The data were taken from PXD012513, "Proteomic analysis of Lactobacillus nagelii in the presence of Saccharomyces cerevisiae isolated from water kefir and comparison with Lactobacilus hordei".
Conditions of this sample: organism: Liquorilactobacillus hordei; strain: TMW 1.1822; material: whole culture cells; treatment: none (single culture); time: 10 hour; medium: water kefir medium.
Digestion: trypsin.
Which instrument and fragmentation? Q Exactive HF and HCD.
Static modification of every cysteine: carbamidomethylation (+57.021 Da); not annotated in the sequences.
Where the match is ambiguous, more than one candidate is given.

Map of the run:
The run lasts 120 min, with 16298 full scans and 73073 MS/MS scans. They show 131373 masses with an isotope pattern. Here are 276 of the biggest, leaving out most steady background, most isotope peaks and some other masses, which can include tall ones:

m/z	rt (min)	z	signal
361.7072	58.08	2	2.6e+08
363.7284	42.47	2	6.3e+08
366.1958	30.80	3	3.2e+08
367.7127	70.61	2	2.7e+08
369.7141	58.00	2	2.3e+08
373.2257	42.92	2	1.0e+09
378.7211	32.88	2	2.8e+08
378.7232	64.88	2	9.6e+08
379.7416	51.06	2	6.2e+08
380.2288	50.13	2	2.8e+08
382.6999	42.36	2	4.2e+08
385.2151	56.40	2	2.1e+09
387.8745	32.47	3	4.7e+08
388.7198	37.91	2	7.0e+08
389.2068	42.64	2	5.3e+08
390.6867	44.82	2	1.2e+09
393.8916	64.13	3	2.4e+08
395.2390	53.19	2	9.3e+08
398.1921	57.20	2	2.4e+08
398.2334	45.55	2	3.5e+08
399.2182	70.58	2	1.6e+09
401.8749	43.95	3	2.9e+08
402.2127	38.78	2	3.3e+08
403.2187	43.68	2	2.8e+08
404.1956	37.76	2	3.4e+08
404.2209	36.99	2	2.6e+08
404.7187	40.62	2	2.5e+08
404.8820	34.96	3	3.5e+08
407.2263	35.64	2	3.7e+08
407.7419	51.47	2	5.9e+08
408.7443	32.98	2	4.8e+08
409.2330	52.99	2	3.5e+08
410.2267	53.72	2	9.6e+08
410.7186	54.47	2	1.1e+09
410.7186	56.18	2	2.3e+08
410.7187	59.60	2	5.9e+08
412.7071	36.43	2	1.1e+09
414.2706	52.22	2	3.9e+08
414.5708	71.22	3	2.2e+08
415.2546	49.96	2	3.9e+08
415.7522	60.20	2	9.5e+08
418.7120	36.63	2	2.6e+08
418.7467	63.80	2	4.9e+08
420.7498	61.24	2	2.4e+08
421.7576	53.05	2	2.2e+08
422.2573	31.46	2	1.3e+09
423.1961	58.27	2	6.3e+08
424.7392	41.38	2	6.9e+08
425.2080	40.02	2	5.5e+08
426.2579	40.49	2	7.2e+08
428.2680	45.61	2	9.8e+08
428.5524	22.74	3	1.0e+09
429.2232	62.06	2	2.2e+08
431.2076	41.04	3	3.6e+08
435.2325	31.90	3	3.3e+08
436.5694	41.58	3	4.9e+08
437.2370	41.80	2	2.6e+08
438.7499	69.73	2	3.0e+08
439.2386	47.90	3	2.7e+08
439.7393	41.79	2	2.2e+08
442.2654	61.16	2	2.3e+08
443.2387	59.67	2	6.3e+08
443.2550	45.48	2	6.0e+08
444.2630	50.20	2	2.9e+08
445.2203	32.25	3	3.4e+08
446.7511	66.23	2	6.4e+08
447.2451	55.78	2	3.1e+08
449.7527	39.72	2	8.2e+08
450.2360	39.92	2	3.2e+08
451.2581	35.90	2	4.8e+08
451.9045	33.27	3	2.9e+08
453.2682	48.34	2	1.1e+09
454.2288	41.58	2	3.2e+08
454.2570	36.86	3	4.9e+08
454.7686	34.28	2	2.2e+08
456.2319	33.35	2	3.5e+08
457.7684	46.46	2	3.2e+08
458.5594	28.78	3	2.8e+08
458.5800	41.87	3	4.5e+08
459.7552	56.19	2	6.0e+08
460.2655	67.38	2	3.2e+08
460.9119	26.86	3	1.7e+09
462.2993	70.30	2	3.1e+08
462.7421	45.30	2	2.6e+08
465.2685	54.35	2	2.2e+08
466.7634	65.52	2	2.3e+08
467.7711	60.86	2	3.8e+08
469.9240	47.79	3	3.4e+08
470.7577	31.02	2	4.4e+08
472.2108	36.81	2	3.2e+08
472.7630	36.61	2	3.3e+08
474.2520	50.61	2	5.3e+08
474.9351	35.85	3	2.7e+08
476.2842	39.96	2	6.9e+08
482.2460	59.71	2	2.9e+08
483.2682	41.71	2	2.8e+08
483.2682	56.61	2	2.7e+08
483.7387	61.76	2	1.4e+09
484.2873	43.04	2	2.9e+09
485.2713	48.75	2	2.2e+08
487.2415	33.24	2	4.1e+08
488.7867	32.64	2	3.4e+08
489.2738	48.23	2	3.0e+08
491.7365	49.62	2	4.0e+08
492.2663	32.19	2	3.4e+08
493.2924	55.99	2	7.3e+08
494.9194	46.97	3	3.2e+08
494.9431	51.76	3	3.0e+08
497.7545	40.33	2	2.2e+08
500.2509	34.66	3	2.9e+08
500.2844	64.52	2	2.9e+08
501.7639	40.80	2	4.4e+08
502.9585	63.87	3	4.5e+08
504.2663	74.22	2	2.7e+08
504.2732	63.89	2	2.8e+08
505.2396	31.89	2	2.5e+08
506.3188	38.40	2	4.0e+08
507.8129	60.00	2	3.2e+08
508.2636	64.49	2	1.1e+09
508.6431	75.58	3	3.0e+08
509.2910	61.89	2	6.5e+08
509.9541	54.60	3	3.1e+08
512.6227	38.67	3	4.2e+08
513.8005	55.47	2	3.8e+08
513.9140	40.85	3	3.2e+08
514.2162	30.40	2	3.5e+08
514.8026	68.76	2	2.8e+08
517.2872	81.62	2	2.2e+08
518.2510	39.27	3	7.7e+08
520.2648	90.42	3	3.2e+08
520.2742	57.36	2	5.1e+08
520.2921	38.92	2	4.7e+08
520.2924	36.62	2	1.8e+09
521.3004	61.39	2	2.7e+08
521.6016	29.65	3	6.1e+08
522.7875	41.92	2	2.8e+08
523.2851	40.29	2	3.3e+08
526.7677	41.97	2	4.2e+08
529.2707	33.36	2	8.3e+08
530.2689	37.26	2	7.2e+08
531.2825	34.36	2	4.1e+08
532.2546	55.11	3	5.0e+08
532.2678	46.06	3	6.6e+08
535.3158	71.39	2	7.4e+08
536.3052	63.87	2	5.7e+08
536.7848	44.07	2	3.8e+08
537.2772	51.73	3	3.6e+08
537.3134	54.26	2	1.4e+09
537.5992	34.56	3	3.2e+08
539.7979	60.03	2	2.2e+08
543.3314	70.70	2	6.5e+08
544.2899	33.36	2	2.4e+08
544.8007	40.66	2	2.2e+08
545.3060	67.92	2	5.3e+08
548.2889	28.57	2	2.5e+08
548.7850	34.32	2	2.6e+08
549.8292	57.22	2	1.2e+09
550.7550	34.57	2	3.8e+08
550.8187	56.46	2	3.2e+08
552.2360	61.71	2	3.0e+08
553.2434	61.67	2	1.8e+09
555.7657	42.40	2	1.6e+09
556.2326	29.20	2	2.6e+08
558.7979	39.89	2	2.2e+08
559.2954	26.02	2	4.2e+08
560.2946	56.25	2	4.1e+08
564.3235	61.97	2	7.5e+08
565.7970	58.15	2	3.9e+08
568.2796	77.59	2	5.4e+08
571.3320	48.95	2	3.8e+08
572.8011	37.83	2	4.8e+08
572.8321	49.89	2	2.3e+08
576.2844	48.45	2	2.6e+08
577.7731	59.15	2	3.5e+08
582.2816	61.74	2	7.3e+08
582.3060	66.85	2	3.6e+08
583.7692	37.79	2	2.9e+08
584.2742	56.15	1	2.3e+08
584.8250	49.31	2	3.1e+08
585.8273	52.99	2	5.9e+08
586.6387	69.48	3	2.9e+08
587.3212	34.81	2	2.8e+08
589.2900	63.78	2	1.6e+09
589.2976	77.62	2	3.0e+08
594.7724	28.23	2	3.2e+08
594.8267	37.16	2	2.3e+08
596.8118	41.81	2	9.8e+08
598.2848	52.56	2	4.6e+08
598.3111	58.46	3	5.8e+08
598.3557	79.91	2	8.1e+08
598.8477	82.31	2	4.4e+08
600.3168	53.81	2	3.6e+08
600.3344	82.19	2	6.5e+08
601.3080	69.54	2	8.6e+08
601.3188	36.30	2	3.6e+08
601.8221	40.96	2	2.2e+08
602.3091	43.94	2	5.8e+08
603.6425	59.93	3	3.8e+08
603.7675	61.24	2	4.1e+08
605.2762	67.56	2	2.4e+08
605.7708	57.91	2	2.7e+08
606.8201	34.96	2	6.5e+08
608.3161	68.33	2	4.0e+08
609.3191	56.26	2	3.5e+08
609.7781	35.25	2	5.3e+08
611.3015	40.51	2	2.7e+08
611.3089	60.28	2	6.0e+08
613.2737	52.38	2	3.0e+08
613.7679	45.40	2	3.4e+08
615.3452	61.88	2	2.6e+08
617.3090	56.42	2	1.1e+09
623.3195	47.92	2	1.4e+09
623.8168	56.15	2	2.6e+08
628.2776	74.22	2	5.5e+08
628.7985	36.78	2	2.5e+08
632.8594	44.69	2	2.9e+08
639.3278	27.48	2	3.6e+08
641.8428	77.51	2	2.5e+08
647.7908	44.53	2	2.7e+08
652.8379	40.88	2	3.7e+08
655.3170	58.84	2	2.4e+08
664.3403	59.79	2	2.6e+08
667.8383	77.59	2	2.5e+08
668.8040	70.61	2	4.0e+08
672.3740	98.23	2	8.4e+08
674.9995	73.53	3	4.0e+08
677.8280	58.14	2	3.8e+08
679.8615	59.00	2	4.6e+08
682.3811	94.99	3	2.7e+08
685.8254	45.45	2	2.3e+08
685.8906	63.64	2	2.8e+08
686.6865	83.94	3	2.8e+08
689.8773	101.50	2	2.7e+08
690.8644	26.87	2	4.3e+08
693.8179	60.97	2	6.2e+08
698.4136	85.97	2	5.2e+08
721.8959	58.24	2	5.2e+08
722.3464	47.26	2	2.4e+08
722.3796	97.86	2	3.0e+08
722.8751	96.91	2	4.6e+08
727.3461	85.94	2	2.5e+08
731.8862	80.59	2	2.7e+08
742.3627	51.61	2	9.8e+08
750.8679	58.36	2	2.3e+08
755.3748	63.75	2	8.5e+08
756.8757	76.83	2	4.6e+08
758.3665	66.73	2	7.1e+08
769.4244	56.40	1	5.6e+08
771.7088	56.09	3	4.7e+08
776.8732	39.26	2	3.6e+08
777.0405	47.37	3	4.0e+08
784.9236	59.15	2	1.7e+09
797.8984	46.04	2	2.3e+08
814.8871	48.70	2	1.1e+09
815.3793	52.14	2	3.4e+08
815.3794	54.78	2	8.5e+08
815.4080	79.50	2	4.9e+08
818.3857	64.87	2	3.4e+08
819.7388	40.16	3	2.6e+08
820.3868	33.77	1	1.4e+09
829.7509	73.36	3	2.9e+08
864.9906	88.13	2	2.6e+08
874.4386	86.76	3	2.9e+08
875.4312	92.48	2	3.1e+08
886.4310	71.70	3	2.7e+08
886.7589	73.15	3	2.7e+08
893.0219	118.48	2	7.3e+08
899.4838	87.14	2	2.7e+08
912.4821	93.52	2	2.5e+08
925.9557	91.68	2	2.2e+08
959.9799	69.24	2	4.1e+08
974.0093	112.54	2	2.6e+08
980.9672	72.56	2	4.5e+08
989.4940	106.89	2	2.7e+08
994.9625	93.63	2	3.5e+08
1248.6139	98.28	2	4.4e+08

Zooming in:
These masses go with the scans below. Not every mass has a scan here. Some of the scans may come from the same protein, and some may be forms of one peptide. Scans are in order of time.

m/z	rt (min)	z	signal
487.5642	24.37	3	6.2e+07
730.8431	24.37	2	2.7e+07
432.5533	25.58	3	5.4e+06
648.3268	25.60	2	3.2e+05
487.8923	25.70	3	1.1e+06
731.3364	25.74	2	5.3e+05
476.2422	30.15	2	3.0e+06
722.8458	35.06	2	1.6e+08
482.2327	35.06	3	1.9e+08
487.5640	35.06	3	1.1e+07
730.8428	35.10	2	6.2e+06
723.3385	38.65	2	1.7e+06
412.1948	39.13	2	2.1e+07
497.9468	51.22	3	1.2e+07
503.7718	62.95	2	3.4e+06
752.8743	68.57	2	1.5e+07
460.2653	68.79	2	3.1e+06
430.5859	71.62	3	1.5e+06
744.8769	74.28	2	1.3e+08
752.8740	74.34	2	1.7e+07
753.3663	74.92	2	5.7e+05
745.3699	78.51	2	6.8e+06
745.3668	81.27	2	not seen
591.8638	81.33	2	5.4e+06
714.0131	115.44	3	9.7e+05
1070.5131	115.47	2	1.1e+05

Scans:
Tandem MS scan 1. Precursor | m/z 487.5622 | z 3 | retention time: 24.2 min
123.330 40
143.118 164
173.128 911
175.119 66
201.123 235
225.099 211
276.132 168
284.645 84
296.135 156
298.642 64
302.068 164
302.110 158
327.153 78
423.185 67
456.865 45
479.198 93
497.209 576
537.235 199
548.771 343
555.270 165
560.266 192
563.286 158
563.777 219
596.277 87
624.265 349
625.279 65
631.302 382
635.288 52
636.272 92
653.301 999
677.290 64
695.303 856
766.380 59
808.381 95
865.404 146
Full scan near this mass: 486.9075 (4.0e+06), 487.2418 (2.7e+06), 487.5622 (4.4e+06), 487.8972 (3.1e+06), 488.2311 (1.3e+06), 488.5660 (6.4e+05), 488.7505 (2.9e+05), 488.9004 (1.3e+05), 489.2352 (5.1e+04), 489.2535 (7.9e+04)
Sequence: SHASNVGIASNM[+15.9949]EK
Reliability: 99%
Next best: none
Peak identities: 653.301 b7+, 695.303 y6+, 497.209 b5+, 631.302 y6-CH4SO+, 624.265 y5+, 225.099 b2+, 537.235 y4+, 560.266 y5-CH4SO+, 296.135 b3+, 865.404 y8+, 808.381 y7+, 479.198 b5-H2O+, 636.272 b7-NH3+, 596.277 b6+, 327.153 b7++, 423.185 y3+, 677.290 y6-H2O+, 298.642 b6++, 766.380 b8+, 635.288 b7-H2O+

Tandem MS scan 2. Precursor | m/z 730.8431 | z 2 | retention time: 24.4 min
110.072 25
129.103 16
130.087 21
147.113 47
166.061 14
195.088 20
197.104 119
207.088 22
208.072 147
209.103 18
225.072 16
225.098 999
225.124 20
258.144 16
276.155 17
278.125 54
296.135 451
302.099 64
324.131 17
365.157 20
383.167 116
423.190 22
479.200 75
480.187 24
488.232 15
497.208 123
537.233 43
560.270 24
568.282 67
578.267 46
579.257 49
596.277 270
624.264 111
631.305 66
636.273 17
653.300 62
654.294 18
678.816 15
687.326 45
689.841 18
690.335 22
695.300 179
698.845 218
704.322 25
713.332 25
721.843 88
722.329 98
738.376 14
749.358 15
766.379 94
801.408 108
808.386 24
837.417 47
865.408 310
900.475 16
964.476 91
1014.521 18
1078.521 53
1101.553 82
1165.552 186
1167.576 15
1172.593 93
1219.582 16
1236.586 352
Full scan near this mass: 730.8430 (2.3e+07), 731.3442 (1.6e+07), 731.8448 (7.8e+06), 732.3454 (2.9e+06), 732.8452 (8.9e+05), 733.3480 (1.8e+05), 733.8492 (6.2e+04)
Same neutral mass as scan 1, in a different charge state and at about the same time. Recurring here: scan 1's b7+, b8+, y3+, y4+, y5+, y6+, y7+ and y8+.
Sequence: SHASNVGIASNM[+15.9949]EK
Reliability: 99%
Next best: none
Peak identities: 225.098 b2+, 296.135 b3+, 1236.586 y12+, 865.408 y8+, 596.277 b6+, 698.845 precursor-CH4SO++, 1165.552 y11+, 695.300 y6+, 497.208 b5+, 197.104 a2+, 383.167 b4+, 624.264 y5+, 801.408 y8-CH4SO+, 722.329 precursor-NH3++, 766.379 b8+, 1172.593 y12-CH4SO+, 964.476 y9+, 721.843 precursor-H2O++, 1101.553 y11-CH4SO+, 479.200 b5-H2O+, 568.282 a6+, 631.305 y6-CH4SO+, 653.300 b7+, 278.125 b3-H2O+, 1078.521 y10+, 579.257 b6-NH3+, 147.113 y1+, 837.417 b9+, 578.267 b6-H2O+, 687.326 y13++, 537.233 y4+, 110.072 imm H, 808.386 y7+, 480.187 b5-NH3+, 560.270 y5-CH4SO+, 207.088 b2-H2O+, 423.190 y3+, 130.087 y1-NH3+, 365.157 b4-H2O+, 1014.521 y10-CH4SO+, 209.103 internal HA, 276.155 y2+, 636.273 b7-NH3+, 900.475 y9-CH4SO+, 258.144 y2-H2O+, 129.103 y1-H2O+, 678.816 y13-NH3++, 749.358 b8-NH3+

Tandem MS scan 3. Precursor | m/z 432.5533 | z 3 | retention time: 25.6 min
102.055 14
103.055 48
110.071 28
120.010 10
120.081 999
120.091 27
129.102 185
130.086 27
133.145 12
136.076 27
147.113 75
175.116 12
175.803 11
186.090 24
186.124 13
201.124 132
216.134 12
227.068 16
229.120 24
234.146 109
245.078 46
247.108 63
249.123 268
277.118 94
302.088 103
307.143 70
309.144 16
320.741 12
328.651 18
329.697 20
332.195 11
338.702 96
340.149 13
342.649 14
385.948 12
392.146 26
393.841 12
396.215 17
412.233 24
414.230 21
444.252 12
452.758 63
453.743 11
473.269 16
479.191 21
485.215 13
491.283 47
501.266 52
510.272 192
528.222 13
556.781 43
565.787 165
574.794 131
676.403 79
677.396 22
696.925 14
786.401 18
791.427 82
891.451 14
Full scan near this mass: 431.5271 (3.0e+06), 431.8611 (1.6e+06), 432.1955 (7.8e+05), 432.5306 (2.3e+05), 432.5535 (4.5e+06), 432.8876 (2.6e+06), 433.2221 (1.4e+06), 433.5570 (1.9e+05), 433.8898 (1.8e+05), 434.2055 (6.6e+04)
Sequence: FEDLDGKKESK
Reliability: 99%
Next best: none
Peak identities: 120.081 imm F, 249.123 a2+, 510.272 y9++, 129.102 y1-H2O+, 565.787 y10-H2O++, 201.124 internal DL-CO, 574.794 y10++, 234.146 y2+, 338.702 y6++, 277.118 b2+, 791.427 y7+, 676.403 y6+, 147.113 y1+, 452.758 y8++, 501.266 y9-H2O++, 491.283 y4+, 245.078 internal ED, 130.086 y1-NH3+, 392.146 b3+, 229.120 internal DL, 329.697 y6-H2O++, 396.215 y7++, 473.269 y4-H2O+, 227.068 internal ED-H2O, 102.055 imm E, 186.124 internal GK, 216.134 y2-H2O+, 444.252 y8-NH3++

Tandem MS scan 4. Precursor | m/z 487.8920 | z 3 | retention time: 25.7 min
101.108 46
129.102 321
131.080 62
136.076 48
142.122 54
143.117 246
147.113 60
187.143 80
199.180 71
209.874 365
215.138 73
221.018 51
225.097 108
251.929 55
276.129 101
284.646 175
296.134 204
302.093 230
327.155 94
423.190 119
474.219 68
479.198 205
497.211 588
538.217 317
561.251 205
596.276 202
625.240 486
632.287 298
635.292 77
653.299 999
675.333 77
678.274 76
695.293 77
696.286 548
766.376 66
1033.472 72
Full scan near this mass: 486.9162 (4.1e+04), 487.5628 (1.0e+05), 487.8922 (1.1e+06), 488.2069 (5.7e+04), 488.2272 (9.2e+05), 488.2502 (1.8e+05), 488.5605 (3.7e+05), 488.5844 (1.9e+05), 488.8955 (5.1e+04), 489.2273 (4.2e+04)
Relative to scan 2, the neutral mass is about 0.98 Da heavier. Shared peaks include that scan's b2+, b3+, b5+, b6+, b7+, b8+, y1+ and y3+. Shifted by that mass: that scan's y4+ to 538.217, y5+ to 625.240, y6+ to 696.286.
Sequence: SHASNVGIASN[+0.9840]M[+15.9949]EK
Reliability: 98%
Next best: none
Peak identities: 653.299 b7+, 497.211 b5+, 696.286 y6+, 625.240 y5+, 129.102 y1-H2O+, 538.217 y4+, 632.287 y6-CH4SO+, 561.251 y5-CH4SO+, 479.198 b5-H2O+, 296.134 b3+, 596.276 b6+, 423.190 y3+, 225.097 b2+, 327.155 b7++, 635.292 b7-H2O+, 678.274 y6-H2O+, 474.219 y9-H2O++, 766.376 b8+, 147.113 y1+, 101.108 imm K

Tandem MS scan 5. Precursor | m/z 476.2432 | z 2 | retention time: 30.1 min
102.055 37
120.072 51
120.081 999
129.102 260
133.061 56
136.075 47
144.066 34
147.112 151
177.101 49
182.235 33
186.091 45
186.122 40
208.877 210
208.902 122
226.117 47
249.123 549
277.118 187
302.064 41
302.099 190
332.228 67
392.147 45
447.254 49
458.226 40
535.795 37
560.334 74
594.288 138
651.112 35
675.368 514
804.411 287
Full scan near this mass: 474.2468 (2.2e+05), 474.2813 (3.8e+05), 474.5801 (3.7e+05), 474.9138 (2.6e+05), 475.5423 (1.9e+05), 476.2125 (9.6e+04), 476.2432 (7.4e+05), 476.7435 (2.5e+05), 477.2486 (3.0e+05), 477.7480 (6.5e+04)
Relative to scan 3, this peptide measures about 344.17 Da lighter. Recurring here: scan 3's b2+, b3+ and y1+. Shifted by that mass: scan 3's y6+ to 332.228 (y3+ here), y7+ to 447.254 (y4+ here).
Sequence: FEDLDGKK
Reliability: 99%
Next best: none
Peak identities: 120.081 imm F, 249.123 a2+, 675.368 y6+, 804.411 y7+, 129.102 y1-H2O+, 277.118 b2+, 147.112 y1+, 560.334 y5+, 332.228 y3+, 447.254 y4+, 392.147 b3+, 186.122 internal GK, 102.055 imm E

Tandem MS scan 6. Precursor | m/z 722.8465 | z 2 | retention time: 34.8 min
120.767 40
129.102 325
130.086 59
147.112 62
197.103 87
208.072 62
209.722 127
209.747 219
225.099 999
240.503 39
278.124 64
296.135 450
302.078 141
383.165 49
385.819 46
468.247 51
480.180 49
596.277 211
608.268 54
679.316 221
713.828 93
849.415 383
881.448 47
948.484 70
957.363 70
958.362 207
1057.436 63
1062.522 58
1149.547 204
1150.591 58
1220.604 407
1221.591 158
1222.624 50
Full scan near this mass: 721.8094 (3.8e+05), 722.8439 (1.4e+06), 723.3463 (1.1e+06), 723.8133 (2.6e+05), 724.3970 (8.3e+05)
Relative to scan 1, the neutral mass is about 15.99 Da lighter. The peaks in common include scan 1's b2+, b3+ and b6+. Moved by the same mass: scan 1's y5+ to 608.268, y6+ to 679.316, y8+ to 849.415.
Sequence: SHASNVGIASNMEK
Reliability: 99%
Next best: none
Peak identities: 225.099 b2+, 296.135 b3+, 1220.604 y12+, 849.415 y8+, 129.102 y1-H2O+, 679.316 y6+, 596.277 b6+, 1149.547 y11+, 713.828 precursor-H2O++, 197.103 a2+, 948.484 y9+, 278.124 b3-H2O+, 147.112 y1+, 130.086 y1-NH3+, 1062.522 y10+, 608.268 y5+, 383.165 b4+, 480.180 b5-NH3+

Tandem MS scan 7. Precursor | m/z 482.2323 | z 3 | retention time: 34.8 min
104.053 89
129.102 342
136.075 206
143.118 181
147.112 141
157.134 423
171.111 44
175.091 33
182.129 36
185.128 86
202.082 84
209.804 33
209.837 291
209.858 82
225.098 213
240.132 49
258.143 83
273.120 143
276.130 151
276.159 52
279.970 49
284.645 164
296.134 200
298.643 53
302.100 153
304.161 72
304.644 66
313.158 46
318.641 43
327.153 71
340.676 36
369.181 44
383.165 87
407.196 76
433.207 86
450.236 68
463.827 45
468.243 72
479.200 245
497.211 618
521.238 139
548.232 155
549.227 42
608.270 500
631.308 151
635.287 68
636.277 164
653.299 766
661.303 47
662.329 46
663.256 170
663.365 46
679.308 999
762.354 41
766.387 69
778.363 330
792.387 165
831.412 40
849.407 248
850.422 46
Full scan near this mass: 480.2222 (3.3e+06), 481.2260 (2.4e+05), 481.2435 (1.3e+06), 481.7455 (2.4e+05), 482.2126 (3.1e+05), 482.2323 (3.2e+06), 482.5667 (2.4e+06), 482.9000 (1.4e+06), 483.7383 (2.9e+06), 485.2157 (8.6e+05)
The same neutral mass as scan 6, at another charge and at about the same time. Recurring here: that scan's b2+, b3+, b4+, y1+, y5+, y6+ and y8+.
Sequence: SHASNVGIASNMEK
Reliability: 99%
Next best: none
Peak identities: 679.308 y6+, 653.299 b7+, 497.211 b5+, 608.270 y5+, 157.134 internal IA-CO, 129.102 y1-H2O+, 849.407 y8+, 479.200 b5-H2O+, 225.098 b2+, 296.134 b3+, 143.118 internal GI-CO, 792.387 y7+, 636.277 b7-NH3+, 273.120 internal ASN, 147.112 y1+, 521.238 y4+, 104.053 imm M, 383.165 b4+, 185.128 internal IA, 202.082 internal SN, 258.143 y2-H2O+, 407.196 y3+, 327.153 b7++, 766.387 b8+, 635.287 b7-H2O+, 304.644 y5++, 298.643 b6++, 276.159 y2+, 661.303 y6-H2O+, 171.111 internal GI, 318.641 b7-NH3++, 831.412 y8-H2O+

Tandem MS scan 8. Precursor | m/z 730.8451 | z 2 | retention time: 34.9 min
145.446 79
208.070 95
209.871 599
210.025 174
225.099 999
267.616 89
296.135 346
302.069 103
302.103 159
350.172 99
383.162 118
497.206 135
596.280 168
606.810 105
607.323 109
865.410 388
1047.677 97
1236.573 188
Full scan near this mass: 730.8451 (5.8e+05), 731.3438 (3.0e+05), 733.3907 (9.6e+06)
Same precursor as scan 2, but 10 min later. Shared peaks include that scan's b2+, b3+, b4+, b5+, b6+, y8+ and y12+.
Sequence: SHASNVGIASNM[+15.9949]EK
Reliability: 90%
Next best: none
Peak identities: 225.099 b2+, 865.410 y8+, 296.135 b3+, 1236.573 y12+, 596.280 b6+, 497.206 b5+, 383.162 b4+

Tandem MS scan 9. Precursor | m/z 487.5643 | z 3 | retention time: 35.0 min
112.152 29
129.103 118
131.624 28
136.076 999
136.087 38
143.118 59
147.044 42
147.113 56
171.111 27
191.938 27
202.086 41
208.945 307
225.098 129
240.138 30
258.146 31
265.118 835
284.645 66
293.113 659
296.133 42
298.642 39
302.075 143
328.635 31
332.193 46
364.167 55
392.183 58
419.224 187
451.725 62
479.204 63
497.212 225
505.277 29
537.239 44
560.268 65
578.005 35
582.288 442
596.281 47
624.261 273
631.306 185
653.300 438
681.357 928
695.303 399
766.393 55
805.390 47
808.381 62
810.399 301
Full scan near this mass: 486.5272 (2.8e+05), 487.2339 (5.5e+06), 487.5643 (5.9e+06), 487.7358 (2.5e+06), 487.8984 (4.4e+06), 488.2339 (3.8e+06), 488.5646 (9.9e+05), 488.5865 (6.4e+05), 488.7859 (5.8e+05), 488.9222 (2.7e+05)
The same neutral mass as scan 2, at another charge, but 11 min later. Shared peaks include scan 2's b6+, b7+, b8+, y1+, y4+, y5+, y6+ and y7+.
Sequence: SHASNVGIASNM[+15.9949]EK
Reliability: 99%
Next best: none
Peak identities: 653.300 b7+, 695.303 y6+, 624.261 y5+, 497.212 b5+, 631.306 y6-CH4SO+, 225.098 b2+, 129.103 y1-H2O+, 560.268 y5-CH4SO+, 479.204 b5-H2O+, 808.381 y7+, 147.113 y1+, 766.393 b8+, 596.281 b6+, 537.239 y4+, 296.133 b3+, 298.642 b6++, 258.146 y2-H2O+
Looks chimeric with: YEVYSGQK (2+, m/z 487.23): 293.113 b2+, 332.193 y3+, 392.183 b3+, 419.224 y4+, 582.288 y5+, 681.357 y6+, 810.399 y7+

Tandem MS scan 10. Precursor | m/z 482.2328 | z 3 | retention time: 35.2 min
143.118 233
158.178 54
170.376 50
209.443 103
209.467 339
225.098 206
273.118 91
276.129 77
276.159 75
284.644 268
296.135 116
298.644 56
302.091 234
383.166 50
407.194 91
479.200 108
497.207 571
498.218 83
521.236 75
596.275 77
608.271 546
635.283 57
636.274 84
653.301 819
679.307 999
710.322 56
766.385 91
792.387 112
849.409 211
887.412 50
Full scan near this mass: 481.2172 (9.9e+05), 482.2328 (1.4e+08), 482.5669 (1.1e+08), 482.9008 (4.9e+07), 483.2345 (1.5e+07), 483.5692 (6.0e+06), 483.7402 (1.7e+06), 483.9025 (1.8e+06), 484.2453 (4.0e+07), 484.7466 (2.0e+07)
Same precursor as scan 7 and at about the same time. Recurring here: scan 7's b8+, y2+, y3+, y4+, y5+, y6+, y7+ and y8+.
Sequence: SHASNVGIASNMEK
Reliability: 99%
Next best: none
Peak identities: 679.307 y6+, 653.301 b7+, 497.207 b5+, 608.271 y5+, 849.409 y8+, 225.098 b2+, 296.135 b3+, 792.387 y7+, 479.200 b5-H2O+, 766.385 b8+, 407.194 y3+, 273.118 internal ASN, 636.274 b7-NH3+, 596.275 b6+, 521.236 y4+, 276.159 y2+, 635.283 b7-H2O+, 298.644 b6++, 383.166 b4+

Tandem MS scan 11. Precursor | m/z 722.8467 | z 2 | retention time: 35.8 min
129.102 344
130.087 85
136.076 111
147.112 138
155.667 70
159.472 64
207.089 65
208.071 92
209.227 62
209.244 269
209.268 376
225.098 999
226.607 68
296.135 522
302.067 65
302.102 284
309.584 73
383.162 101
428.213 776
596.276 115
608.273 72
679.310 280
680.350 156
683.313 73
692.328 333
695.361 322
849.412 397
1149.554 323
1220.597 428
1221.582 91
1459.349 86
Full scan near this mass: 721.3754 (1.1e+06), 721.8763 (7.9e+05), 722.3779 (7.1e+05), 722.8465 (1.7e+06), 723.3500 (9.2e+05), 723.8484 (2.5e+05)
Same precursor as scan 6. The peaks in common include that scan's b4+, b6+, y1+, y5+, y6+, y8+, y11+ and y12+.
Sequence: SHASNVGIASNMEK
Reliability: 99%
Next best: none
Peak identities: 225.098 b2+, 296.135 b3+, 1220.597 y12+, 849.412 y8+, 129.102 y1-H2O+, 1149.554 y11+, 679.310 y6+, 147.112 y1+, 596.276 b6+, 383.162 b4+, 130.087 y1-NH3+, 608.273 y5+, 207.089 b2-H2O+

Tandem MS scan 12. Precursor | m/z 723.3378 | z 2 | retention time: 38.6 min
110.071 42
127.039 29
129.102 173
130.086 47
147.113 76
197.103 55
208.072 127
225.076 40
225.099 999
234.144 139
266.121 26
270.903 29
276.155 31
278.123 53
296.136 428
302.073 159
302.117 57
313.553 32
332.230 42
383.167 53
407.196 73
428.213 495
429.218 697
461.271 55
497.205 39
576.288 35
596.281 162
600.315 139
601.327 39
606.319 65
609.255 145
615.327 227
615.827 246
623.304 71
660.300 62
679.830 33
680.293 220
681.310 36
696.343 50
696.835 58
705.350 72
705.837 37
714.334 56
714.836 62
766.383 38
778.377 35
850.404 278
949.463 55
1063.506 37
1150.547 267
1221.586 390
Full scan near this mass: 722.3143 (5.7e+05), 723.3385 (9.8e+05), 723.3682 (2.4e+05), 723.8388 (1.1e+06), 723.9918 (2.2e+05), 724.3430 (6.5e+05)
Relative to scan 11, the neutral mass is about 0.98 Da heavier. Recurring here: that scan's b2+, b3+, b4+, b6+ and y1+. Moved by the same mass: that scan's y5+ to 609.255, y6+ to 680.293, y8+ to 850.404, y11+ to 1150.547, y12+ to 1221.586.
Sequence: SHASNVGIASN[+0.9840]MEK
Reliability: 95%
Next best: none
Peak identities: 225.099 b2+, 296.136 b3+, 1221.586 y12+, 850.404 y8+, 1150.547 y11+, 680.293 y6+, 129.102 y1-H2O+, 596.281 b6+, 609.255 y5+, 147.113 y1+, 407.196 y3+, 714.836 precursor-NH3++, 714.334 precursor-H2O++, 949.463 y9+, 197.103 a2+, 383.167 b4+, 278.123 b3-H2O+, 130.086 y1-NH3+, 110.071 imm H, 497.205 b5+, 766.383 b8+, 1063.506 y10+, 679.830 y13++, 276.155 y2+

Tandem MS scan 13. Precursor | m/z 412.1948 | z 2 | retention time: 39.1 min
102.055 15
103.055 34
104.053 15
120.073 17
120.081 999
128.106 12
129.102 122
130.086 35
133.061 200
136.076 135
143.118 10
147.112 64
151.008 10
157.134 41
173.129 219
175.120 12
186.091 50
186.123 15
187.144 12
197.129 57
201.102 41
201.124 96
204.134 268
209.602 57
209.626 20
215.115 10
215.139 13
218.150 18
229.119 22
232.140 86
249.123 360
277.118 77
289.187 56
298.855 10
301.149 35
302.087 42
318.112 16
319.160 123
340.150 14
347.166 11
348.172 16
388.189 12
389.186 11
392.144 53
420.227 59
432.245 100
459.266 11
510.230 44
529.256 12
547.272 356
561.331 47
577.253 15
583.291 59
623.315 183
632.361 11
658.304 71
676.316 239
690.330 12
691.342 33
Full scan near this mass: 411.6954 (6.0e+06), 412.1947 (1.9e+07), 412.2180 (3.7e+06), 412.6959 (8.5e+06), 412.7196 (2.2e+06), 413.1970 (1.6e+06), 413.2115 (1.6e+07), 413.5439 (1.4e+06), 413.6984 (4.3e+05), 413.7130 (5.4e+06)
Relative to scan 5, this peptide measures about 128.10 Da lighter. The peaks in common include that scan's b2+, b3+ and y1+. Shifted by that mass: that scan's y3+ to 204.134 (y2+ here), y4+ to 319.160 (y3+ here), y5+ to 432.245 (y4+ here), y6+ to 547.272 (y5+ here), y7+ to 676.316 (y6+ here).
Sequence: FEDLDGK
Reliability: 99%
Next best: none
Peak identities: 120.081 imm F, 249.123 a2+, 547.272 y5+, 204.134 y2+, 676.316 y6+, 319.160 y3+, 129.102 y1-H2O+, 432.245 y4+, 201.124 internal DL-CO, 277.118 b2+, 658.304 y6-H2O+, 147.112 y1+, 392.144 b3+, 301.149 y3-H2O+, 130.086 y1-NH3+, 229.119 internal DL, 102.055 imm E, 186.123 y2-H2O+

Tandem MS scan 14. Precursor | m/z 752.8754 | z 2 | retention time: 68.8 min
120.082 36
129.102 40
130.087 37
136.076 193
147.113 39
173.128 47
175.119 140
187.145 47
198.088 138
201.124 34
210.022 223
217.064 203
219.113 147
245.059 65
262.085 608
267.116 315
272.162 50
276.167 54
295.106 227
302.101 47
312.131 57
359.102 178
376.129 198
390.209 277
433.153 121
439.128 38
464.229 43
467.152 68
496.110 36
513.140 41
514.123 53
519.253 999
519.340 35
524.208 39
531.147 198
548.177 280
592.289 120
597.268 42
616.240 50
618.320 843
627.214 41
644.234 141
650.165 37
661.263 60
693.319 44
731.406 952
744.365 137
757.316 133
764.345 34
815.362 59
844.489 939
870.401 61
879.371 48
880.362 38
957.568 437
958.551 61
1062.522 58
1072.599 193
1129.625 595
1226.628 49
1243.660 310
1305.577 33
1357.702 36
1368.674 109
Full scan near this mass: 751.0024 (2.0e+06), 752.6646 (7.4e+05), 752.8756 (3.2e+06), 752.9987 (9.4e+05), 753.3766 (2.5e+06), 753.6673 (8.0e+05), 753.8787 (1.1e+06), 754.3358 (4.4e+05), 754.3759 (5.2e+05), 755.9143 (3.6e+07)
Sequence: M[+15.9949]NNGDILLVENTR
Reliability: 99%
Next best: none
Peak identities: 519.253 y4+, 731.406 y6+, 844.489 y7+, 618.320 y5+, 262.085 b2+, 1129.625 y10+, 957.568 y8+, 1243.660 y11+, 548.177 b5+, 390.209 y3+, 531.147 b5-NH3+, 376.129 b3+, 1072.599 y9+, 359.102 b3-NH3+, 644.234 b6-NH3+, 175.119 y1+, 198.088 b2-CH4SO+, 744.365 precursor-NH3++, 757.316 b7-NH3+, 433.153 b4+, 245.059 b2-NH3+, 870.401 b8-NH3+, 661.263 b6+, 312.131 b3-CH4SO+, 276.167 y2+, 1226.628 y11-NH3+, 597.268 b6-CH4SO+, 1357.702 y12+

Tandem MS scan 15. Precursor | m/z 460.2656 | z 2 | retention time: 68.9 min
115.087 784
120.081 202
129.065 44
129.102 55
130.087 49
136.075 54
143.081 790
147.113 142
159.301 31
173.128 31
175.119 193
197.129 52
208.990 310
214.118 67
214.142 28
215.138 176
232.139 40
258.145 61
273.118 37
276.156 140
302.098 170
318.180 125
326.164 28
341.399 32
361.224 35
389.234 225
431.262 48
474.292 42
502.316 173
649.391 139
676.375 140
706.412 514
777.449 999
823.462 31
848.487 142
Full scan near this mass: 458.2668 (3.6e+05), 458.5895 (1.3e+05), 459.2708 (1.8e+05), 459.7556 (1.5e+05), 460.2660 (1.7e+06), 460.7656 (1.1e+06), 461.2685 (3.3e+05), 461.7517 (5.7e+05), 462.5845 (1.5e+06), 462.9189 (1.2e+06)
Sequence: AAAGFLLEK
Reliability: 99%
Next best: none
Peak identities: 777.449 y7+, 143.081 b2+, 115.087 a2+, 706.412 y6+, 389.234 y3+, 120.081 imm F, 147.113 y1+, 848.487 y8+, 276.156 y2+, 649.391 y5+, 318.180 internal GFL, 214.118 b3+, 258.145 y2-H2O+, 129.102 y1-H2O+, 130.087 y1-NH3+, 431.262 internal GFLL, 129.065 internal AG

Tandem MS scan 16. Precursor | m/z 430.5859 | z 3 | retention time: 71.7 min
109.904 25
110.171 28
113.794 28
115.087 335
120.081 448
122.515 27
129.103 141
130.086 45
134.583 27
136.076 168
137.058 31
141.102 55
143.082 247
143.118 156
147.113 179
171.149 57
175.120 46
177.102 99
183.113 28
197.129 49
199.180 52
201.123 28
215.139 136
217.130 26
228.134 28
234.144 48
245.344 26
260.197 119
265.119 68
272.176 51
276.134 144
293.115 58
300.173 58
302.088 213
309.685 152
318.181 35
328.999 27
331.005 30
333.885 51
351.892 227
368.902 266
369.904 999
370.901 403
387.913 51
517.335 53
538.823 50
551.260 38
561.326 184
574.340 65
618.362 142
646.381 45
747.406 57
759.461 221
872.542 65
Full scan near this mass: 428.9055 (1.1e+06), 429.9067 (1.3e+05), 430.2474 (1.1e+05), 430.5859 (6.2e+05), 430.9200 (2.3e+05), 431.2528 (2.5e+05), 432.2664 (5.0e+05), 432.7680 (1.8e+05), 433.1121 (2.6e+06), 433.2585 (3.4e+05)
Relative to scan 15, the neutral mass is about 370.22 Da heavier. Recurring here: scan 15's b2+ and y1+. Moved by the same mass: that scan's y2+ to 646.381 (y5+ here), y3+ to 759.461 (y6+ here).
Sequence: AAAGFLLEKEIK
Reliability: 99%
Next best: none
Peak identities: 120.081 imm F, 115.087 a2+, 143.082 b2+, 759.461 y6+, 147.113 y1+, 276.134 internal AGF, 129.103 y1-H2O+, 260.197 y2+, 574.340 y10++, 872.542 y7+, 517.335 y4+, 538.823 y9++, 646.381 y5+, 130.086 y1-NH3+, 318.181 internal GFL

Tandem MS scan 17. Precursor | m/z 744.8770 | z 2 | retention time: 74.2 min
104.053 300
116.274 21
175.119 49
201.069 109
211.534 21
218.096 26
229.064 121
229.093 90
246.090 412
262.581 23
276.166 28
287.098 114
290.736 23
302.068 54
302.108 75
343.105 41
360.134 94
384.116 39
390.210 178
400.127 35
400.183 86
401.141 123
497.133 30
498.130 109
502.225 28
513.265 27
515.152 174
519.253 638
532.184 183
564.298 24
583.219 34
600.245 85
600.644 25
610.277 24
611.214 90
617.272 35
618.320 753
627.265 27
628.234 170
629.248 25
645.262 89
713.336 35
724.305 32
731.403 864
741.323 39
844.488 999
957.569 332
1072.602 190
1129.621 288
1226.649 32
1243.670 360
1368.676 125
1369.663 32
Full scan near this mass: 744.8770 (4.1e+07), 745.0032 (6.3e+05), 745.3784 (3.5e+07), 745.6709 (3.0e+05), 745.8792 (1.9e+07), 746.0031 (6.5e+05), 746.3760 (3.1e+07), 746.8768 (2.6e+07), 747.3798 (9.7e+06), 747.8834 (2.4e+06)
Against scan 14, the neutral mass is about 16.00 Da lighter. Shared peaks include that scan's y4+, y5+, y6+, y7+, y8+, y9+, y10+ and y11+. Moved by the same mass: that scan's b2+ to 246.090, b3+ to 360.134, b5+ to 532.184, b6+ to 645.262.
Sequence: MNNGDILLVENTR
Reliability: 99%
Next best: none
Peak identities: 844.488 y7+, 731.403 y6+, 618.320 y5+, 519.253 y4+, 246.090 b2+, 1243.670 y11+, 957.569 y8+, 104.053 imm M, 1129.621 y10+, 1072.602 y9+, 532.184 b5+, 390.210 y3+, 515.152 b5-NH3+, 628.234 b6-NH3+, 401.141 internal NNGD, 229.064 b2-NH3+, 287.098 internal NGD, 360.134 b3+, 229.093 internal NN, 645.262 b6+, 400.183 internal NGDI, 175.119 y1+, 343.105 b3-NH3+, 741.323 b7-NH3+, 617.272 a6+, 400.127 b4-NH3+, 1226.649 y11-NH3+, 502.225 y4-NH3+, 276.166 y2+, 218.096 a2+

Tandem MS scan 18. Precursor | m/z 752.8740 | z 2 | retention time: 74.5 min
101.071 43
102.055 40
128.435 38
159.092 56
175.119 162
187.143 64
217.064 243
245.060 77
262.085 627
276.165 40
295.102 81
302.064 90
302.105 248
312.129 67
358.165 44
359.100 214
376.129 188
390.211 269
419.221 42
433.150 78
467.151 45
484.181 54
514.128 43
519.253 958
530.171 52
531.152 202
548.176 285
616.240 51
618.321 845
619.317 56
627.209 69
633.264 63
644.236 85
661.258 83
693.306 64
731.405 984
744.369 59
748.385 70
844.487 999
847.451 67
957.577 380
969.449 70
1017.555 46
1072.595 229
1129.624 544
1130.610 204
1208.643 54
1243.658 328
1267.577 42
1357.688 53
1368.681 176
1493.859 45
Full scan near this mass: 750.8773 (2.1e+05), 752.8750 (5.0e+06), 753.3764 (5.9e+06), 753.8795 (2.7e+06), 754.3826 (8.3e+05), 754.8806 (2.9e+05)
Same precursor as scan 14, but 6 min later. Recurring here: scan 14's y5+, y6+, y7+, y8+, y9+, y10+, y11+ and y12+.
Sequence: M[+15.9949]NNGDILLVENTR
Reliability: 99%
Next best: none
Peak identities: 844.487 y7+, 731.405 y6+, 519.253 y4+, 618.321 y5+, 262.085 b2+, 1129.624 y10+, 957.577 y8+, 1243.658 y11+, 548.176 b5+, 390.211 y3+, 1072.595 y9+, 359.100 b3-NH3+, 531.152 b5-NH3+, 376.129 b3+, 175.119 y1+, 644.236 b6-NH3+, 661.258 b6+, 433.150 b4+, 245.060 b2-NH3+, 312.129 b3-CH4SO+, 633.264 a6+, 744.369 precursor-NH3++, 484.181 b5-CH4SO+, 1357.688 y12+, 530.171 b5-H2O+, 276.165 y2+, 102.055 imm E

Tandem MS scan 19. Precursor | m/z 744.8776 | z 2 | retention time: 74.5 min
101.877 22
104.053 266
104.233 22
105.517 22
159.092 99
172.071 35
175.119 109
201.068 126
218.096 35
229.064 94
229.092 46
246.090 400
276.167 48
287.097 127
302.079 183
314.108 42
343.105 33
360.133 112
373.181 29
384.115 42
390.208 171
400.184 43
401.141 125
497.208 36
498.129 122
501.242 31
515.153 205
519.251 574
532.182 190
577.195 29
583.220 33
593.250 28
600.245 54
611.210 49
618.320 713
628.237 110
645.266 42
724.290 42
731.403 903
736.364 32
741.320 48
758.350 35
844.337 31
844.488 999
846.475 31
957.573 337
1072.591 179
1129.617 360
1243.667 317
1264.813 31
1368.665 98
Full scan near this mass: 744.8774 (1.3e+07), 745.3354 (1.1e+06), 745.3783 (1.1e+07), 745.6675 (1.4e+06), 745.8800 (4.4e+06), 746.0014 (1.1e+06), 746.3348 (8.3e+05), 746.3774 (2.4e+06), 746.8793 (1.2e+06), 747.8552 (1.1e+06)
Same precursor as scan 17 and at about the same time. The peaks in common include scan 17's y4+, y5+, y6+, y7+, y8+, y9+, y10+ and y11+.
Sequence: MNNGDILLVENTR
Reliability: 99%
Next best: none
Peak identities: 844.488 y7+, 731.403 y6+, 618.320 y5+, 519.251 y4+, 246.090 b2+, 1129.617 y10+, 957.573 y8+, 1243.667 y11+, 104.053 imm M, 515.153 b5-NH3+, 532.182 b5+, 1072.591 y9+, 390.208 y3+, 287.097 internal NGD, 401.141 internal NNGD, 360.133 b3+, 628.237 b6-NH3+, 175.119 y1+, 229.064 b2-NH3+, 741.320 b7-NH3+, 276.167 y2+, 229.092 internal NN, 400.184 internal NGDI, 645.266 b6+, 758.350 b7+, 172.071 internal NG, 218.096 a2+, 343.105 b3-NH3+, 736.364 precursor-NH3++, 501.242 y4-H2O+, 373.181 y3-NH3+

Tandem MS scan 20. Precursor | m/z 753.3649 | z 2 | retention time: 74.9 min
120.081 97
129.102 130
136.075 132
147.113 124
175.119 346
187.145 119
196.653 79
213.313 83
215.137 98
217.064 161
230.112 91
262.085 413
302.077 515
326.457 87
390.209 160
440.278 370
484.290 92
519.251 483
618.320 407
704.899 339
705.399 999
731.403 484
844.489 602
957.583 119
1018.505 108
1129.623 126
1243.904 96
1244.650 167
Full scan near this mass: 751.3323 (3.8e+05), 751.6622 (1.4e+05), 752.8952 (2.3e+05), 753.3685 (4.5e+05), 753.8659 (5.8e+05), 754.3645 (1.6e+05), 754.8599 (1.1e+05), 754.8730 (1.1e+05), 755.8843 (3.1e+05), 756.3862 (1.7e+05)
Sequence: M[+15.9949]NDGDILLVENTR
Reliability: 99%
Next best: none
Peak identities: 844.489 y7+, 731.403 y6+, 519.251 y4+, 262.085 b2+, 618.320 y5+, 175.119 y1+, 1244.650 y11+, 390.209 y3+, 1129.623 y10+, 957.583 y8+

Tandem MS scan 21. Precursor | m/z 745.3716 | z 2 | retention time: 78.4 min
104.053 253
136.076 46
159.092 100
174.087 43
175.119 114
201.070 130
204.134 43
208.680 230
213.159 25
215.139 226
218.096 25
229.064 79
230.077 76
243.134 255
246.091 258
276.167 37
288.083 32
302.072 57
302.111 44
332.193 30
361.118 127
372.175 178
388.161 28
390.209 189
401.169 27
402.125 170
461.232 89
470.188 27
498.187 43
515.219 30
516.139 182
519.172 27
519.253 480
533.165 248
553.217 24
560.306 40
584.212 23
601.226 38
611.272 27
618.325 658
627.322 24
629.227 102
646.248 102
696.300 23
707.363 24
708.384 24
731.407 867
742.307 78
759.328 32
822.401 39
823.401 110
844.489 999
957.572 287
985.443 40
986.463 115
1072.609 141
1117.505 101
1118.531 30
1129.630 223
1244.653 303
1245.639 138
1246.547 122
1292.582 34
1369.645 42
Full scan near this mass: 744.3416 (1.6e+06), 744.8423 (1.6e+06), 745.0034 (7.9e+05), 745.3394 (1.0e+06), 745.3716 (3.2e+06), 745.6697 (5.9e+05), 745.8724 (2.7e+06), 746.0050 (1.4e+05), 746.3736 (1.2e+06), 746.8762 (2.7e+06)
Against scan 20, the neutral mass is about 15.99 Da lighter. Recurring here: scan 20's y3+, y4+, y5+, y6+, y7+, y8+, y10+ and y11+. Shifted by that mass: scan 20's b2+ to 246.091.
Sequence: MNDGDILLVENTR
Reliability: 99%
Next best: none
Peak identities: 844.489 y7+, 731.407 y6+, 618.325 y5+, 519.253 y4+, 1244.653 y11+, 957.572 y8+, 246.091 b2+, 104.053 imm M, 533.165 b5+, 1129.630 y10+, 390.209 y3+, 516.139 b5-NH3+, 402.125 internal NDGD, 1072.609 y9+, 361.118 b3+, 175.119 y1+, 646.248 b6+, 629.227 b6-NH3+, 229.064 b2-NH3+, 742.307 b7-NH3+, 230.077 internal ND, 276.167 y2+, 288.083 internal DGD, 759.328 b7+, 401.169 internal DGDI, 218.096 a2+, 213.159 internal LV
Looks chimeric with: IEEMYDFVEQGK (2+, m/z 744.34): 204.134 y2+, 243.134 b2+, 332.193 y3+, 372.175 b3+, 560.306 y5+, 822.401 y7+

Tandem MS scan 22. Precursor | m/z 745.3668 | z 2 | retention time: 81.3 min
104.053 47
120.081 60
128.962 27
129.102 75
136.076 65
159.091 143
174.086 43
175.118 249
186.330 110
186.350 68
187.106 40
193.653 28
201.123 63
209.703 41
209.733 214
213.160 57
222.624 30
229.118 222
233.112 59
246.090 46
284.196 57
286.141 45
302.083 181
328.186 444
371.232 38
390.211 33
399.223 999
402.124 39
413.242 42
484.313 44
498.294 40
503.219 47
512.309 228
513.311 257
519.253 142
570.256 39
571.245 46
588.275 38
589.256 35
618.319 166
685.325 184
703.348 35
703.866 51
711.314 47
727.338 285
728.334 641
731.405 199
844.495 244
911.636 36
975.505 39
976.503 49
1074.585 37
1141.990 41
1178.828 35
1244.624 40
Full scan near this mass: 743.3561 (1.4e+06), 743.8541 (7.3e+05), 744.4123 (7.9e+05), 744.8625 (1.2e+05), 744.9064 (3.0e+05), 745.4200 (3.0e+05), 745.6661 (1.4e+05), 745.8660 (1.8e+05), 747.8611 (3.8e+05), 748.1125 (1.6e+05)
The same precursor as scan 21, but 3 min later. The peaks in common include scan 21's b2+, y1+, y3+, y4+, y5+, y6+ and y7+.
Sequence: MNDGDILLVENTR
Reliability: 99%
Next best: none
Peak identities: 175.118 y1+, 844.495 y7+, 731.405 y6+, 618.319 y5+, 519.253 y4+, 104.053 imm M, 246.090 b2+, 1244.624 y11+, 390.211 y3+

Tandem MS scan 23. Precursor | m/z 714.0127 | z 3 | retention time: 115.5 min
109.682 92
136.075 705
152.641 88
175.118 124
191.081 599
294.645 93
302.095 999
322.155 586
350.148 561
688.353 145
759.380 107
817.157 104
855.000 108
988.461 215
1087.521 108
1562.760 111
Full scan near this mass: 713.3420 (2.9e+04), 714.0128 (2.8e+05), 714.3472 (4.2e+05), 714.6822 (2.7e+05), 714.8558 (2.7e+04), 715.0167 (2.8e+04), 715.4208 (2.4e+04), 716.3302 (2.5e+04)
Sequence: YWASLGDLFVNDAFGTAHR
Reliability: 90%
Next best: none
Peak identities: 136.075 imm Y, 322.155 a2+, 350.148 b2+, 988.461 y9+, 688.353 y6+, 175.118 y1+, 1087.521 y10+, 759.380 y7+

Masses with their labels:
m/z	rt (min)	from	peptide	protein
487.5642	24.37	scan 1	SHASNVGIASNM[+15.9949]EK	pgk
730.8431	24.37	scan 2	SHASNVGIASNM[+15.9949]EK	pgk
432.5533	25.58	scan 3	FEDLDGKKESK	pgk
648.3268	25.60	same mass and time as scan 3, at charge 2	FEDLDGKKESK	pgk
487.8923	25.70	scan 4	SHASNVGIASN[+0.9840]M[+15.9949]EK	pgk
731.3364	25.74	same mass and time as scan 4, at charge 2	SHASNVGIASN[+0.9840]M[+15.9949]EK	pgk
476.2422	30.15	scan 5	FEDLDGKK	pgk
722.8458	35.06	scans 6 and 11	SHASNVGIASNMEK	pgk
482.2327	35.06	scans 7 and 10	SHASNVGIASNMEK	pgk
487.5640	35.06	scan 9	SHASNVGIASNM[+15.9949]EK	pgk
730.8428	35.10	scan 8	SHASNVGIASNM[+15.9949]EK	pgk
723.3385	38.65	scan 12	SHASNVGIASN[+0.9840]MEK	pgk
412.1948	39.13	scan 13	FEDLDGK	pgk
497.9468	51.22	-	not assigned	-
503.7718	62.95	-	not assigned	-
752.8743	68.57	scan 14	M[+15.9949]NNGDILLVENTR	pgk
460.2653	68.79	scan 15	AAAGFLLEK	pgk
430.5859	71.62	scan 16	AAAGFLLEKEIK	pgk
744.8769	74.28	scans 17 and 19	MNNGDILLVENTR	pgk
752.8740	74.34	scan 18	M[+15.9949]NNGDILLVENTR	pgk
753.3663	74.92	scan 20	M[+15.9949]NDGDILLVENTR	pgk (or a close relative)
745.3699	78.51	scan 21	MNDGDILLVENTR	pgk (or a close relative)
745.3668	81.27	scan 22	MNDGDILLVENTR	pgk (or a close relative)
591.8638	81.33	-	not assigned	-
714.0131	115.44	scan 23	YWASLGDLFVNDAFGTAHR	pgk
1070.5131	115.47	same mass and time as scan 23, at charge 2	YWASLGDLFVNDAFGTAHR	pgk

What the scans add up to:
- Scans 1, 2, 3, 4, 5, 6, 7, 8, 9, 10, 11, 12, 13, 14, 15, 16, 17, 18, 19, 20, 21, 22 and 23: 9 peptides of Phosphoglycerate kinase (pgk, A0A3Q8C902, Liquorilactobacillus hordei). These scans cover residues 107-130 and 138-182 of its 396 residues. 1 of the peptides could also come from a close relative.